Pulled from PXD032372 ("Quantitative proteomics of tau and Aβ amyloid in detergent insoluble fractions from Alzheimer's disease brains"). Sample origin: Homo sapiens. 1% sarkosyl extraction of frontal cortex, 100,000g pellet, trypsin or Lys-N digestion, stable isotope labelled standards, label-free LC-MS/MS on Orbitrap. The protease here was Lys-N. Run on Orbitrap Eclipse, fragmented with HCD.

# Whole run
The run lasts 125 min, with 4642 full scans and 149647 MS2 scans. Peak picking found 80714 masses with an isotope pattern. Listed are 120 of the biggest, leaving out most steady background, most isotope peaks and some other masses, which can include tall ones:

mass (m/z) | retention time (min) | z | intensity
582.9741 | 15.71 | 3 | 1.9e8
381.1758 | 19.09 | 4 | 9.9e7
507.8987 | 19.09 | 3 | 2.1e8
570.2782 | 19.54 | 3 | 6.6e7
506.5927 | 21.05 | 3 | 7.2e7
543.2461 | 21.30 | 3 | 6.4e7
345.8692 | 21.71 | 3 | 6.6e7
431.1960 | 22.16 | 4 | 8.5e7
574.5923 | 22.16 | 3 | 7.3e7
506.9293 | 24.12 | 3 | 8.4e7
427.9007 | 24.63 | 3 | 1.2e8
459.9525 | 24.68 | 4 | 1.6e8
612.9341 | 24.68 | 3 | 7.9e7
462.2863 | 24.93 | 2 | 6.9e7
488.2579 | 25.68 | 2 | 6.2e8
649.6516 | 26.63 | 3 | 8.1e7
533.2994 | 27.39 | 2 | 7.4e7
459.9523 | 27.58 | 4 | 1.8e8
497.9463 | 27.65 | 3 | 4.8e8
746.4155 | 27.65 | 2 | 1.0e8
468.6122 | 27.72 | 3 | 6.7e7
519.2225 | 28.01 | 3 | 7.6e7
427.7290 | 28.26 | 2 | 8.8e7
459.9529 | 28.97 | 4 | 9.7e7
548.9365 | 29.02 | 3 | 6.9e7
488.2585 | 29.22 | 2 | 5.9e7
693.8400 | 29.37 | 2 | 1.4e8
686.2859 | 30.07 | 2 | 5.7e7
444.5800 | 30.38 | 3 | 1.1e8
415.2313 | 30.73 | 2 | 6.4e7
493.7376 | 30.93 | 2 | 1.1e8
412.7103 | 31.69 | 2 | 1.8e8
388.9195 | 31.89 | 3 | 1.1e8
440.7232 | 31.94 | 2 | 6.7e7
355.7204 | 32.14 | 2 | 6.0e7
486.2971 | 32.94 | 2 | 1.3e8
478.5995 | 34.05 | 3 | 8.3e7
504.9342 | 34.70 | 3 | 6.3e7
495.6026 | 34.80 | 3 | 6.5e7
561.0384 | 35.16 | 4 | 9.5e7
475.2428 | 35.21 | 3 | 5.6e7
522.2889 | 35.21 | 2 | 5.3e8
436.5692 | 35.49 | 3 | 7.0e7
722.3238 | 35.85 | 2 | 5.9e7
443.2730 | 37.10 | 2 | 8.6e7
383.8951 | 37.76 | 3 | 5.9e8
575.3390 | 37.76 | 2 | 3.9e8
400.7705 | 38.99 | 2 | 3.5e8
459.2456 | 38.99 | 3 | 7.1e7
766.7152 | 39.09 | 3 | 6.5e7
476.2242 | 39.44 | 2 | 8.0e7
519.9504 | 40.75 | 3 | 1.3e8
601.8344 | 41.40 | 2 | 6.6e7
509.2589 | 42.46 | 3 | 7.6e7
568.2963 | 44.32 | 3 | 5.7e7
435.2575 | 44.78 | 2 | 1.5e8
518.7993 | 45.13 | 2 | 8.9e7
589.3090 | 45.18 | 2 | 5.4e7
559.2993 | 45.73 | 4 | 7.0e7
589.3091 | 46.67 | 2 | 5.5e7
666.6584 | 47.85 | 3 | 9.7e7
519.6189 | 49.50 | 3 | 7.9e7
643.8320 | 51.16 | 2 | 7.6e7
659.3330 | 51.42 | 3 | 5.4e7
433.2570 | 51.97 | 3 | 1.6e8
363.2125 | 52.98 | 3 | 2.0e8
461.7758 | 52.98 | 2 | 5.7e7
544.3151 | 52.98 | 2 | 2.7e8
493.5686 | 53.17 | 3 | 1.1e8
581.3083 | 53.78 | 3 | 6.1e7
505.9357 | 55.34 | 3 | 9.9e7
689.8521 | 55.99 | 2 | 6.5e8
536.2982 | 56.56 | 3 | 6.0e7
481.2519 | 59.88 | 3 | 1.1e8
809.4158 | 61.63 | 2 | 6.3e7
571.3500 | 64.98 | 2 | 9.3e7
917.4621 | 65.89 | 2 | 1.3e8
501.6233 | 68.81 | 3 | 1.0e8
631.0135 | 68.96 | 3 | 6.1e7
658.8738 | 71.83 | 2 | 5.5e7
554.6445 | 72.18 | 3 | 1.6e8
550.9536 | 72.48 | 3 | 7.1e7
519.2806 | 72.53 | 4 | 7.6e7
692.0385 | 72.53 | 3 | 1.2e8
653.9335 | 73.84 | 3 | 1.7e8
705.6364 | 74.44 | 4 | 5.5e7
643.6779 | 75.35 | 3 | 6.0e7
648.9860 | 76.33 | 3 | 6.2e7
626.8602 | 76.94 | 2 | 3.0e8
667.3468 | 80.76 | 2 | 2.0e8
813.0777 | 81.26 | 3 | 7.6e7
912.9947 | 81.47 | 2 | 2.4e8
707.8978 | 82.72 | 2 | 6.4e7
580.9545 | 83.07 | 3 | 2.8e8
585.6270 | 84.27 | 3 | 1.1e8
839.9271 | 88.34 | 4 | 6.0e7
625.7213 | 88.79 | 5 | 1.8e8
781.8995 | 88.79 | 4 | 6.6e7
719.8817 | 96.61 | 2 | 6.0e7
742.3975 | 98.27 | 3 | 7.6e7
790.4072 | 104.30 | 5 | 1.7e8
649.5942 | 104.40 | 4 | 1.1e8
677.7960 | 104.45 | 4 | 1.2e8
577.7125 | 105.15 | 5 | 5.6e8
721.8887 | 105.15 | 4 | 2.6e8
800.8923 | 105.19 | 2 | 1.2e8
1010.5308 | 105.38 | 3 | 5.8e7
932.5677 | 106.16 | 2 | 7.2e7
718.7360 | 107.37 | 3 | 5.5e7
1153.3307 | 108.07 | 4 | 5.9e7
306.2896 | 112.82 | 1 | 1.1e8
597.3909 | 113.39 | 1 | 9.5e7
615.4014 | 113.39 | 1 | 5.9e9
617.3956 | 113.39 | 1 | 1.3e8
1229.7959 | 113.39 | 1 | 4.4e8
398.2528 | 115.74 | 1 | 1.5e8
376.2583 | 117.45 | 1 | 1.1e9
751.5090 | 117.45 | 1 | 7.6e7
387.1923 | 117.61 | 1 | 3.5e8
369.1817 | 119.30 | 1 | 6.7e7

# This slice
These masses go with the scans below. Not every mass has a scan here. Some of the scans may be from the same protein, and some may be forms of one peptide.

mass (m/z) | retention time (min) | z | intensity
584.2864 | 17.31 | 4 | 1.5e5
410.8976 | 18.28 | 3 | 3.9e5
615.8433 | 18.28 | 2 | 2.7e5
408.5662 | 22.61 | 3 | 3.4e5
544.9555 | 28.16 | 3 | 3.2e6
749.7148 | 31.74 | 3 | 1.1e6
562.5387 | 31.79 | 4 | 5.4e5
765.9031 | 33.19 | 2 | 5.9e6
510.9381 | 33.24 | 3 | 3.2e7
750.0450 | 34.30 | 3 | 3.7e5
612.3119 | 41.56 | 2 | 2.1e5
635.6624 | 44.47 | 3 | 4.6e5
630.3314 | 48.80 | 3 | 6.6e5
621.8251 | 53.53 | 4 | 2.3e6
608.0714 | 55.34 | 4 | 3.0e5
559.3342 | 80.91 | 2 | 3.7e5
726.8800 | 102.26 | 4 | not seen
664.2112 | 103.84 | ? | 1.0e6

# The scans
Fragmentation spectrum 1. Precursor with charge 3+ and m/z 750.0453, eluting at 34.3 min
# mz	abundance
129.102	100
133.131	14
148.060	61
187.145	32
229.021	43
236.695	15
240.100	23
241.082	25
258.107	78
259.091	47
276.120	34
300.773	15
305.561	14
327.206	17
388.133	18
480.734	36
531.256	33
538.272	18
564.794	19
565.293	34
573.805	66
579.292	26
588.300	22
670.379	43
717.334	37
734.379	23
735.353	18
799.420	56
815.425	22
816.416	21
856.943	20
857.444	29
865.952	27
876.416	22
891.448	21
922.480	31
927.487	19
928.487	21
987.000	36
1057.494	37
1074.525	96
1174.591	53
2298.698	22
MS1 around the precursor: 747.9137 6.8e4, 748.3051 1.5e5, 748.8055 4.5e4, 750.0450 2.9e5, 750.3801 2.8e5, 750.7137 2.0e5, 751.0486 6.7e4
Peak identities: 148.06 y1 +E; 276.12 y2 +Q; 876.42 y7; 1074.53 y9 +PT; 588.30 b5; 717.33 b6 +E; 480.73 b8++ +KN[Deamidated]; 531.26 b9++ +T; 1174.59 b10 +L; 815.43 b14++; 865.95 b15++ +T; 922.48 b16++ +I; 987.00 b17++ +E; 258.11 y2-H2O; 259.09 y2-NH3; 388.13 y3-NH3; 1057.49 y9-NH3; 579.29 b10-NH3++; 856.94 b15-H2O++; 857.44 b15-NH3++; 670.38 PTKETI internal
Top candidate: KTETQEKN[Deamidated]TLPTKETIEQE
Reliability: 95%

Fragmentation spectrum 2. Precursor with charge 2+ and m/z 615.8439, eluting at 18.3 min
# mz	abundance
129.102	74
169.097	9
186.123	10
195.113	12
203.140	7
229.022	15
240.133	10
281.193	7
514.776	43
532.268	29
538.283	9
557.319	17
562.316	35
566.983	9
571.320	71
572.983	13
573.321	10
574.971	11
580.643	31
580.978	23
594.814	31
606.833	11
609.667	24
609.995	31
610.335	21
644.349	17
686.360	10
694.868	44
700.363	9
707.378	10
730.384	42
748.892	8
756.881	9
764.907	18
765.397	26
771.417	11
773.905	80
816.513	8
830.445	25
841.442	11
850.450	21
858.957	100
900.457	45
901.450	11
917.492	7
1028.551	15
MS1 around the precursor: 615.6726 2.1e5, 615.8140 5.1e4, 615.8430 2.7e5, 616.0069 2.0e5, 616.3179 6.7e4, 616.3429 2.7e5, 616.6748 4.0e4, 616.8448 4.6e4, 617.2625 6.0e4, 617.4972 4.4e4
Peak identities: 203.14 y2 +LA; 571.32 b5; 700.36 b6 +E; 771.42 b7 +A; 900.46 b8 +E; 1028.55 b9 +K; 514.78 b9++; 562.32 b10-H2O++; 606.83 parent-H2O++
Top candidate: KRAQSEAEKLA
Reliability: 99%

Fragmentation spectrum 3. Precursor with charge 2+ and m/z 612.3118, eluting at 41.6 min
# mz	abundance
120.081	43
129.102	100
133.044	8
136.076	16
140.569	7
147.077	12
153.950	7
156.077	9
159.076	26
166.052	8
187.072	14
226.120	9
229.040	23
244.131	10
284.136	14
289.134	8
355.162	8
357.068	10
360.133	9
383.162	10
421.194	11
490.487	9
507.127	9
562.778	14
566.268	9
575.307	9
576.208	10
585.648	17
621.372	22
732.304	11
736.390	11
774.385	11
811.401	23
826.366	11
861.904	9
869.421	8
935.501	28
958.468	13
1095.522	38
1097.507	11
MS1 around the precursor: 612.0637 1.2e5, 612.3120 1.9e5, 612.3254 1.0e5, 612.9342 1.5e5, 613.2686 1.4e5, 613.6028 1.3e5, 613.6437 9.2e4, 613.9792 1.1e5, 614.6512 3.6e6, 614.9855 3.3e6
Peak identities: 621.37 y5; 736.39 y6 +D; 935.50 y8 +AQ; 1095.52 y9 +C[Carbamidomethyl]; 289.13 b2 +KC[Carbamidomethyl]; 133.04 immonium C(cam); 136.08 immonium Y
Top candidate: KC[Carbamidomethyl]AQDYLARV
Reliability: 90%

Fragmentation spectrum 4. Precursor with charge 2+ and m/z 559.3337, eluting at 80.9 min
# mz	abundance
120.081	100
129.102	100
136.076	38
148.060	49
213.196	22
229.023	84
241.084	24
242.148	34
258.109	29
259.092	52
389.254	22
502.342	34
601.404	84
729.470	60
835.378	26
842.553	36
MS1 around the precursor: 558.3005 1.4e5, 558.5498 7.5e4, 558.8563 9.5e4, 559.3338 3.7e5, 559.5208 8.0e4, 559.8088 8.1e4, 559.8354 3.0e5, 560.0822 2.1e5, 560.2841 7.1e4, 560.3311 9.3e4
Peak identities: 148.06 y1 +E; 389.25 b3 +KLF; 502.34 b4 +L; 601.40 b5 +V; 729.47 b6 +Q; 842.55 b7 +L; 258.11 y2-H2O; 259.09 y2-NH3; 242.15 QL internal; 120.08 immonium F
Top candidate: KLFLVQLQE
Reliability: 99%

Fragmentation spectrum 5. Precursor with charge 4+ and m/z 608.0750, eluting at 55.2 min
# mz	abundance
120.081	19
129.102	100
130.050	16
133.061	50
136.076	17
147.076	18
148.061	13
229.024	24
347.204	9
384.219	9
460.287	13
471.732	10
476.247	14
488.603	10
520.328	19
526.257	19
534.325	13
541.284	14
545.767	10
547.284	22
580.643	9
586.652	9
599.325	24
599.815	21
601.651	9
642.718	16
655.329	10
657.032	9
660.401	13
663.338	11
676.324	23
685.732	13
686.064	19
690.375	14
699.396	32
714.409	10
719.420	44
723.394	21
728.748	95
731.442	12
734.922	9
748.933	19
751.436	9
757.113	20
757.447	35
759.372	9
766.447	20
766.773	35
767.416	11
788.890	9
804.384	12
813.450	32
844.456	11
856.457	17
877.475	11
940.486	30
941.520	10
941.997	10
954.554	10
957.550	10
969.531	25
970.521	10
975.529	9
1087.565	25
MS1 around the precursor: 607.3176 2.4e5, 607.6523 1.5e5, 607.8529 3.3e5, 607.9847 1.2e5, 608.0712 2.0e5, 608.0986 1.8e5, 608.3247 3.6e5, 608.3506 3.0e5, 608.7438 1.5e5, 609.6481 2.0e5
Peak identities: 347.20 y3 +TAR; 476.25 y4 +E; 547.28 y5 +A; 676.32 y6 +E; 804.38 y7 +Q; 699.40 b13++; 748.93 b14++ +V; 813.45 b15++ +E; 877.48 b16++ +Q; 942.00 b17++ +E
Top candidate: KERLAALSSRVGEVEQEAETAR
Reliability: 90%

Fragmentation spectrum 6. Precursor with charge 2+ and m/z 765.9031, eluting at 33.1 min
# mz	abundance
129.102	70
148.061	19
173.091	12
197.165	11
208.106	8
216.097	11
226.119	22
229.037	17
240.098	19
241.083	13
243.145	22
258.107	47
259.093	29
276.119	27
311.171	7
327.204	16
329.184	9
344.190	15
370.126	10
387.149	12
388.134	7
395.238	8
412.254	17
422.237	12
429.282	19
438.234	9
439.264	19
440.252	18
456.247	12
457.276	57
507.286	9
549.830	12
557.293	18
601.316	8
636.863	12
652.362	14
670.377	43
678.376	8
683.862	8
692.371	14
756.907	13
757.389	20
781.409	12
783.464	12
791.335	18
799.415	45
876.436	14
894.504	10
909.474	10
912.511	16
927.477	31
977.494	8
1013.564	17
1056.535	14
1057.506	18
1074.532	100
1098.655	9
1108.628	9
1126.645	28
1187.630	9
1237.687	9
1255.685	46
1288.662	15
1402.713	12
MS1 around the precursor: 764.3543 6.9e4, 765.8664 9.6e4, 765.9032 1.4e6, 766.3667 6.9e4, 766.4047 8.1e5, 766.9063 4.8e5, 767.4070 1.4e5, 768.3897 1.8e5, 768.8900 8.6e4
Compared with scan 1, the neutral mass is about 717.32 Da lighter. Recurring here: scan 1's y1, y2, y7 and y9. Shifted by that mass, divided by the ion's charge: that scan's b10 to 457.28 (b4 here), b15++ to 507.29 (b9++ here).
Peak identities: 148.06 y1 +E; 276.12 y2 +Q; 876.44 y7; 977.49 y8 +T; 1074.53 y9 +P; 1187.63 y10 +L; 1288.66 y11 +T; 1402.71 y12 +N; 243.15 b2 +KN; 344.19 b3 +T; 457.28 b4 +L; 783.46 b7 +PTK; 912.51 b8 +E; 1013.56 b9 +T; 507.29 b9++; 1126.65 b10 +I; 1255.69 b11 +E; 692.37 b12++ +Q; 258.11 y2-H2O; 259.09 y2-NH3; 387.15 y3-H2O; 388.13 y3-NH3; 1056.54 y9-H2O; 1057.51 y9-NH3; 226.12 b2-NH3; 439.26 b4-H2O; 440.25 b4-NH3; 894.50 b8-H2O; 1108.63 b10-H2O; 1237.69 b11-H2O; 683.86 b12-NH3++; 429.28 a4; 1098.66 a10; 756.91 parent-H2O++; 757.39 parent-NH3++; 216.10 NT internal; 311.17 NTL-H2O internal; 327.20 PTK internal; 329.18 NTL internal; 456.25 PTKE internal; 557.29 PTKET internal; 670.38 PTKETI internal
Top candidate: KNTLPTKETIEQE
Reliability: 99%

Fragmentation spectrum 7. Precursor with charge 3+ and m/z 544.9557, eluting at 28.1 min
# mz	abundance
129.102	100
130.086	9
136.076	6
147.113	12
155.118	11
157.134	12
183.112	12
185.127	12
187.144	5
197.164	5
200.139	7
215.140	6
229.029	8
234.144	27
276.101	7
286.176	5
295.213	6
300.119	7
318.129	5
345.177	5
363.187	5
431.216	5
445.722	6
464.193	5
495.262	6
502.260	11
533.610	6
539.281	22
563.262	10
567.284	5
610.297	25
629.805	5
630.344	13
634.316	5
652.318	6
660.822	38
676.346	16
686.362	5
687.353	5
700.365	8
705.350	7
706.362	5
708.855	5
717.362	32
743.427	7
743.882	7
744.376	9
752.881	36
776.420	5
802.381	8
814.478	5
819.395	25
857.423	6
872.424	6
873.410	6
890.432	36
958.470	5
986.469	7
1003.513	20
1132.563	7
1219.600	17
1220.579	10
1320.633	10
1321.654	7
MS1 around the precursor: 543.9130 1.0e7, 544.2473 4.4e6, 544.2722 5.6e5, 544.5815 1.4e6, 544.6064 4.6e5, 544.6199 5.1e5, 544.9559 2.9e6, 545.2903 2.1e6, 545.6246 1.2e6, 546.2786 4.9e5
Peak identities: 147.11 y1 +K; 234.14 y2 +S; 363.19 y3 +E; 634.32 y5 +RD; 705.35 y6 +A; 819.40 y7 +N; 890.43 y8 +A; 445.72 y8++; 1003.51 y9 +L; 502.26 y9++; 1132.56 y10 +E; 1219.60 y11 +S; 610.30 y11++; 1320.63 y12 +T; 660.82 y12++; 717.36 y13++ +L; 752.88 y14++ +A; 200.14 b2 +KA; 630.34 b6; 743.43 b7 +L; 700.37 b13++; 743.88 b14++ +S; 129.10 y1-H2O; 130.09 y1-NH3; 345.18 y3-H2O; 872.42 y8-H2O; 873.41 y8-NH3; 652.32 y12-NH3++; 708.86 y13-NH3++; 744.38 y14-NH3++; 183.11 b2-NH3; 295.21 b3-H2O; 539.28 parent-NH3+++; 157.13 AL-CO internal; 185.13 AL internal; 187.14 LT-CO internal; 215.14 LT internal; 286.18 ALT internal; 300.12 TSE-H2O internal; 318.13 TSE internal; 431.22 LTSE internal
Top candidate: KALTSELANARDESK
Reliability: 99%

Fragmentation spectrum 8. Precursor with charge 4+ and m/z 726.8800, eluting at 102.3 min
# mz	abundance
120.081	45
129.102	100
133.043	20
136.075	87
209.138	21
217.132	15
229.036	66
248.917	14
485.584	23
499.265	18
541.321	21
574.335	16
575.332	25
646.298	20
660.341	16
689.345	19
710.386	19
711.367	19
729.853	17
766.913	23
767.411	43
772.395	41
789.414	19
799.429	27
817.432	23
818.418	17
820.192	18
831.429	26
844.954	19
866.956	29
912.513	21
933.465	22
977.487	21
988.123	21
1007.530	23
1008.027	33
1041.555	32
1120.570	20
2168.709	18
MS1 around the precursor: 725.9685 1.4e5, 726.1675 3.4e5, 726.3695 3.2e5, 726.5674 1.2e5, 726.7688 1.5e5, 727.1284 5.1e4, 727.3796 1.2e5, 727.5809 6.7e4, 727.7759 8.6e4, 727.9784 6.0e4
Peak identities: 766.91 y13++; 831.43 y14++ +E; 866.96 y15++ +A; 799.43 b7; 912.51 b8 +L; 1041.56 b9 +E; 1007.53 b18++; 711.37 b6-NH3; 767.41 y13++ M+1; 1008.03 b18++ M+1
Top candidate: KTQEQLALEMAELTARISQLEM[Oxidation]ARQ
Reliability: 90%

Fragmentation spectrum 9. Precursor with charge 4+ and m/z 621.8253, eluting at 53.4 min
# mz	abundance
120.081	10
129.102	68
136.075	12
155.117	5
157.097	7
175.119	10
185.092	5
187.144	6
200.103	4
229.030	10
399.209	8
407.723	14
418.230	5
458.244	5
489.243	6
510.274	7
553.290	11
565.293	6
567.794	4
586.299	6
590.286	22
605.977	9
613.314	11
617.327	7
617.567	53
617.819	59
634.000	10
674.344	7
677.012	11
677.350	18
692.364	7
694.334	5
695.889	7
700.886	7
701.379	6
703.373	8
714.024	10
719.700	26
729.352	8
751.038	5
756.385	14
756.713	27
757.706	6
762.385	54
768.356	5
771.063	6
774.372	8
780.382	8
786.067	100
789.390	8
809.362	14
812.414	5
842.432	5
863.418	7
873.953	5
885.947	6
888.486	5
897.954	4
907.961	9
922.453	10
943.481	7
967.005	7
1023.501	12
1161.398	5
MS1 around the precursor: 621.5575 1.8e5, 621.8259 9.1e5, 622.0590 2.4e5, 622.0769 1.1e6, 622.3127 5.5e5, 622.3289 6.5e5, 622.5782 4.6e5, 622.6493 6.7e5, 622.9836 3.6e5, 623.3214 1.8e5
Peak identities: 175.12 y1 +R; 674.34 y5; 700.89 y11++; 510.27 y12+++ +Q; 553.29 y13+++ +E; 634.00 y15+++ +LE; 677.01 y16+++ +E; 719.70 y17+++ +Q; 762.39 y18+++ +Q; 786.07 y19+++ +A; 692.36 y11-NH3++; 617.33 parent-H2O++++; 617.57 parent-NH3++++; 617.82 parent-NH3++++ M+1; 677.35 y16+++ M+1
Top candidate: KAQQELEEQTRRALELEQER
Reliability: 99%
Probably co-isolated: KNKDDQITLDEFKEAA [z=3] - 418.23 y4; 565.29 y5; 729.35 b6; 809.36 y7; 842.43 b7; 922.45 y8; 943.48 b8; 1023.50 y9

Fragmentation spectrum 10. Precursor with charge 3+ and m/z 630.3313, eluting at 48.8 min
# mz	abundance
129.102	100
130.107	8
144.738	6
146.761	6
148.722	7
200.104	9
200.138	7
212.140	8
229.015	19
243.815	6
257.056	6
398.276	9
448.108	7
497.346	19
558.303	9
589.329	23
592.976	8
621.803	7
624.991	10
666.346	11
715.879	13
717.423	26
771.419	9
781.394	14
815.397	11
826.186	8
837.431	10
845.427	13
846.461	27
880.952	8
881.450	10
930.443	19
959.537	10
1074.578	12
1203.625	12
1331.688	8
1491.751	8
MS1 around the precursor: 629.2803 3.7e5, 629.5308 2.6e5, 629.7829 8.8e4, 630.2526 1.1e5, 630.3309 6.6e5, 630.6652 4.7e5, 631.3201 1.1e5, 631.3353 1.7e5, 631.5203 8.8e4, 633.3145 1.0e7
Peak identities: 589.33 y5; 717.42 y6 +K; 846.46 y7 +E; 959.54 y8 +L; 1074.58 y9 +D; 1203.63 y10 +E; 1331.69 y11 +Q; 666.35 y11++; 715.88 y12++ +V; 781.39 y13++ +M; 845.43 y14++ +Q; 880.95 y15++ +A; 200.14 b2 +KA; 558.30 b5 +QMV; 815.40 b7 +QE; 930.44 b8 +D; 200.10 AQ internal; 881.45 y15++ M+1
Top candidate: KAQMVQEDLEKTRAEL
Reliability: 99%

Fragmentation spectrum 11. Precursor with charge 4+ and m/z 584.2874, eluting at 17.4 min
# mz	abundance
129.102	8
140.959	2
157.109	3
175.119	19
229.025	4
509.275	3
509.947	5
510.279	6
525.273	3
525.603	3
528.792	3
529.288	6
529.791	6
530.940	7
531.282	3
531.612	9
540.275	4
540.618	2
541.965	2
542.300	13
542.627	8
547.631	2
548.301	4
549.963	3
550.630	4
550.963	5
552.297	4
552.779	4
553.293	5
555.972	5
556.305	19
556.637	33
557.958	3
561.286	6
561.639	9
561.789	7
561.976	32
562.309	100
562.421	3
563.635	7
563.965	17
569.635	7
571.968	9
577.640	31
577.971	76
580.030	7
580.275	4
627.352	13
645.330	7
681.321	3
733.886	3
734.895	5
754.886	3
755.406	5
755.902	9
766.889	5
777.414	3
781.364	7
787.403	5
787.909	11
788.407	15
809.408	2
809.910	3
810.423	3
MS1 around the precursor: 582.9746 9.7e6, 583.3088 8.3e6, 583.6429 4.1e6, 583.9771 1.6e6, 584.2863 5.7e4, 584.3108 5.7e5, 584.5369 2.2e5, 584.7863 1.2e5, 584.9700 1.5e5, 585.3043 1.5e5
Peak identities: 531.28 y4; 645.33 y5 +N; 681.32 b11++; 781.36 b13++ +AE; 755.41 y6-H2O; 580.03 parent-NH3++++; 580.28 parent-NH3++++ M+1
Top candidate: KDRSEEERTTEAEKNERVQ
Reliability: 60%
Close rivals: something unlisted, 40%

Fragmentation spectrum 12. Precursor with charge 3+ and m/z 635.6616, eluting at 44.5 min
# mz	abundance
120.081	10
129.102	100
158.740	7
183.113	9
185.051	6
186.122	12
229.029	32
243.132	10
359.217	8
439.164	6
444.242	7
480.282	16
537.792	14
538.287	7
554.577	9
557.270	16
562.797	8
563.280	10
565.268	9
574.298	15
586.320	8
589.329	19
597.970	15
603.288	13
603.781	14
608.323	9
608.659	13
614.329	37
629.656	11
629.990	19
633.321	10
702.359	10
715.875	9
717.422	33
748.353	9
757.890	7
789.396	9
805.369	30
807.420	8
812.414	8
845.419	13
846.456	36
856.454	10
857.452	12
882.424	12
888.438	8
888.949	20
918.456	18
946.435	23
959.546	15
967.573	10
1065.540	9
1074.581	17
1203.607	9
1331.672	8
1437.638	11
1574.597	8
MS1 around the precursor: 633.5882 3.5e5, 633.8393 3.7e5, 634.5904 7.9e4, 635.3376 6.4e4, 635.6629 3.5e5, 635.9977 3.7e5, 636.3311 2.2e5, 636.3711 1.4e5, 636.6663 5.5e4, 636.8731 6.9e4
Against scan 10, this peptide measures about 15.99 Da heavier. Shared peaks include that scan's y5, y6, y7, y8, y9, y10, y11 and y12++. Moved by the same mass, divided by the ion's charge: scan 10's b5 to 574.30, b8 to 946.44, y13++ to 789.40, y15++ to 888.95.
Peak identities: 589.33 y5; 717.42 y6 +K; 359.22 y6++; 846.46 y7 +E; 959.55 y8 +L; 480.28 y8++; 1074.58 y9 +D; 537.79 y9++; 1203.61 y10 +E; 1331.67 y11 +Q; 715.88 y12++ +V; 789.40 y13++ +M[Oxidation]; 888.95 y15++ +AQ; 574.30 b5; 702.36 b6 +Q; 946.44 b8 +ED; 243.13 y2-H2O; 183.11 b2-NH3; 557.27 b5-NH3; 882.42 b8-CH4SO; 614.33 parent-CH4SO+++; 629.66 parent-H2O+++; 629.99 parent-NH3+++
Top candidate: KAQM[Oxidation]VQEDLEKTRAEL
Reliability: 99%

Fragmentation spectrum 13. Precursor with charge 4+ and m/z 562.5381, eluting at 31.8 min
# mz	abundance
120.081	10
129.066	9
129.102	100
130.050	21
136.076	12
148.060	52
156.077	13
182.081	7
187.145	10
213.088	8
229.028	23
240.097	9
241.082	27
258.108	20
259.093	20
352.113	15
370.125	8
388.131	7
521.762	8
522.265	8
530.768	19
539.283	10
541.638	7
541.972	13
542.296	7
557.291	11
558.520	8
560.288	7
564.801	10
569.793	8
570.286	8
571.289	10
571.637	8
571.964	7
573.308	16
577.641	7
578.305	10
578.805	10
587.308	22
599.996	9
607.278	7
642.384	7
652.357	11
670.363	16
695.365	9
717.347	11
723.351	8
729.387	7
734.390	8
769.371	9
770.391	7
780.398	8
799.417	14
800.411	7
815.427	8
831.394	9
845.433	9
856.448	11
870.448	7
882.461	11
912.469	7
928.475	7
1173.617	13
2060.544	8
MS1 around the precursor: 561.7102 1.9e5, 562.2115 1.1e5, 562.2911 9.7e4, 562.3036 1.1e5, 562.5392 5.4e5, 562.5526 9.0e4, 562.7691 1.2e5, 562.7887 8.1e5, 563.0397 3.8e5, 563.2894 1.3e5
Against scan 1, the neutral mass is about 0.99 Da lighter. Shared peaks include that scan's b6 and y1. Moved by the same mass, divided by the ion's charge: scan 1's b9++ to 530.77, b10 to 1173.62.
Peak identities: 148.06 y1 +E; 717.35 b6; 845.43 b7 +K; 530.77 b9++ +NT; 1173.62 b10 +L; 587.31 b10++; 130.05 y1-H2O; 258.11 y2-H2O; 259.09 y2-NH3; 388.13 y3-NH3; 570.29 b5-H2O; 521.76 b9-H2O++; 578.31 b10-H2O++; 578.81 b10-NH3++; 856.45 b15-H2O++; 557.29 PTKET internal; 522.27 b9-H2O++ M+1
Top candidate: KTETQEKNTLPTKETIEQE
Reliability: 90%

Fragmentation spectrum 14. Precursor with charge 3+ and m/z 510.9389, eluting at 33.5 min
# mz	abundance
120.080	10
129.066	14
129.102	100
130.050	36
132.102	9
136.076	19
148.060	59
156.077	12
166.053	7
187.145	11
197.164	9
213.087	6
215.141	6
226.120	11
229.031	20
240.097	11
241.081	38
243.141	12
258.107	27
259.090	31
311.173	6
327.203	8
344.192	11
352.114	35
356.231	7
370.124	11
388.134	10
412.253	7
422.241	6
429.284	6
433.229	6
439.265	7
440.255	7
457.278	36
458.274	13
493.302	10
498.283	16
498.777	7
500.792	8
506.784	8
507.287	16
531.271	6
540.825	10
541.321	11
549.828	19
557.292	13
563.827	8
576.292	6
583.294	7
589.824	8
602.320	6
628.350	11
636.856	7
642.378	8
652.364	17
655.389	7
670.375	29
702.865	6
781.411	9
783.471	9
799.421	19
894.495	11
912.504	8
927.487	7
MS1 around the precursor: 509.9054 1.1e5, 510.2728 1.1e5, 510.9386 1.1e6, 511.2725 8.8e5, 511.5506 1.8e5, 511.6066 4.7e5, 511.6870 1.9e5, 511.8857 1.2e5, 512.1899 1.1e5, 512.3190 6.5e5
The same neutral mass as scan 6, at another charge and at about the same time. Recurring here: scan 6's b2, b3, b4, b7, b8, b9++ and y1.
Peak identities: 148.06 y1 +E; 243.14 b2 +KN; 344.19 b3 +T; 457.28 b4 +L; 655.39 b6 +PT; 783.47 b7 +K; 912.50 b8 +E; 507.29 b9++ +T; 563.83 b10++ +I; 628.35 b11++ +E; 130.05 y1-H2O; 258.11 y2-H2O; 259.09 y2-NH3; 388.13 y3-NH3; 226.12 b2-NH3; 439.27 b4-H2O; 440.26 b4-NH3; 894.50 b8-H2O; 498.28 b9-H2O++; 498.78 b9-NH3++; 429.28 a4; 327.20 PTK internal; 557.29 PTKET internal; 670.38 PTKETI internal
Top candidate: KNTLPTKETIEQE
Reliability: 99%

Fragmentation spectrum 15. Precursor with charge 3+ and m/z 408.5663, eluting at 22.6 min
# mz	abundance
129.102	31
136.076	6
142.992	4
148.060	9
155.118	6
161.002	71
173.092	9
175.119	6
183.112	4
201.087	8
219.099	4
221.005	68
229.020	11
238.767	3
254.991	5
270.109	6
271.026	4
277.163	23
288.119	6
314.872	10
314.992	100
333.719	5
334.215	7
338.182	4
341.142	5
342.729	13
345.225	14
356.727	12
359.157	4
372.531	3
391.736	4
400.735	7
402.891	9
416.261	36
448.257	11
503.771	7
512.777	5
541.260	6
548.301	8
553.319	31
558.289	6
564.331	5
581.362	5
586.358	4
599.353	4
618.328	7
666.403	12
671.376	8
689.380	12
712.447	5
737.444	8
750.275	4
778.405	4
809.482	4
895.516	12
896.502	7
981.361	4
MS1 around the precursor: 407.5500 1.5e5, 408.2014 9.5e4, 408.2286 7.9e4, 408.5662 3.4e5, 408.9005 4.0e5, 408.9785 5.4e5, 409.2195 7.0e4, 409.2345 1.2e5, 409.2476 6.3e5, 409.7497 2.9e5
Peak identities: 175.12 y1 +R; 345.23 y3 +GL; 416.26 y4 +A; 553.32 y5 +H; 277.16 y5++; 666.40 y6 +L; 737.44 y7 +A; 895.52 y9 +SA; 448.26 y9++; 512.78 y10++ +E; 548.30 y11++ +A; 558.29 b6; 671.38 b7 +L; 503.77 y10-H2O++; 183.11 b2-NH3; 541.26 b6-NH3; 402.89 parent-NH3+++; 270.11 AES-H2O internal; 288.12 AES internal; 359.16 AESA internal
Top candidate: KAESAALHAGLR
Reliability: 99%

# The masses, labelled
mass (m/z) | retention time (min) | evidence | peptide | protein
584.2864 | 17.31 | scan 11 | KDRSEEERTTEAEKNERVQ (uncertain) | MSN, if the peptide is right
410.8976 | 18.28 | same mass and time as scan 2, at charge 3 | KRAQSEAEKLA | MSN
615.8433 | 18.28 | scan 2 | KRAQSEAEKLA | MSN
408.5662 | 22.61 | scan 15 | KAESAALHAGLR | TACC1
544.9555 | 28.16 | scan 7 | KALTSELANARDESK | MSN
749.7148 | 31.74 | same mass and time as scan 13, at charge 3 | KTETQEKNTLPTKETIEQE | TMSB10
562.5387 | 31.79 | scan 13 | KTETQEKNTLPTKETIEQE | TMSB10
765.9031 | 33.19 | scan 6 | KNTLPTKETIEQE | TMSB10
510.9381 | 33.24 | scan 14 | KNTLPTKETIEQE | TMSB10
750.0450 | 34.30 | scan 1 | KTETQEKN[Deamidated]TLPTKETIEQE | TMSB10
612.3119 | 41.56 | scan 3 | KC[Carbamidomethyl]AQDYLARV | TACC1
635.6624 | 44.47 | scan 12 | KAQM[Oxidation]VQEDLEKTRAEL | MSN
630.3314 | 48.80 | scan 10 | KAQMVQEDLEKTRAEL | MSN
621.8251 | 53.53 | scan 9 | KAQQELEEQTRRALELEQER | MSN
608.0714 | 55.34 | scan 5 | KERLAALSSRVGEVEQEAETAR | PPFIA2
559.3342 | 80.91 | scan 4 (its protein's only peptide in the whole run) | KLFLVQLQE | NUDT21 (rests on one peptide)
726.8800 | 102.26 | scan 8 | KTQEQLALEMAELTARISQLEM[Oxidation]ARQ | MSN
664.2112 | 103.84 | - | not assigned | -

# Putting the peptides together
- Scans 1, 6, 13 and 14: 2 peptides of Thymosin beta-10 (TMSB10, P63313). These scans cover residues 20-38 of its 44 residues.
- Scans 2, 7, 8, 9, 10 and 12: 5 peptides of Moesin (MSN, P26038). These scans cover residues 360-390, 412-436, 448-463 and 523-537 of its 577 residues. Scan 11 may belong here too.
- Scans 3 and 15: 2 peptides of Transforming acidic coiled-coil-containing protein 1 (TACC1, O75410). These scans cover residues 714-723 and 756-767 of its 805 residues.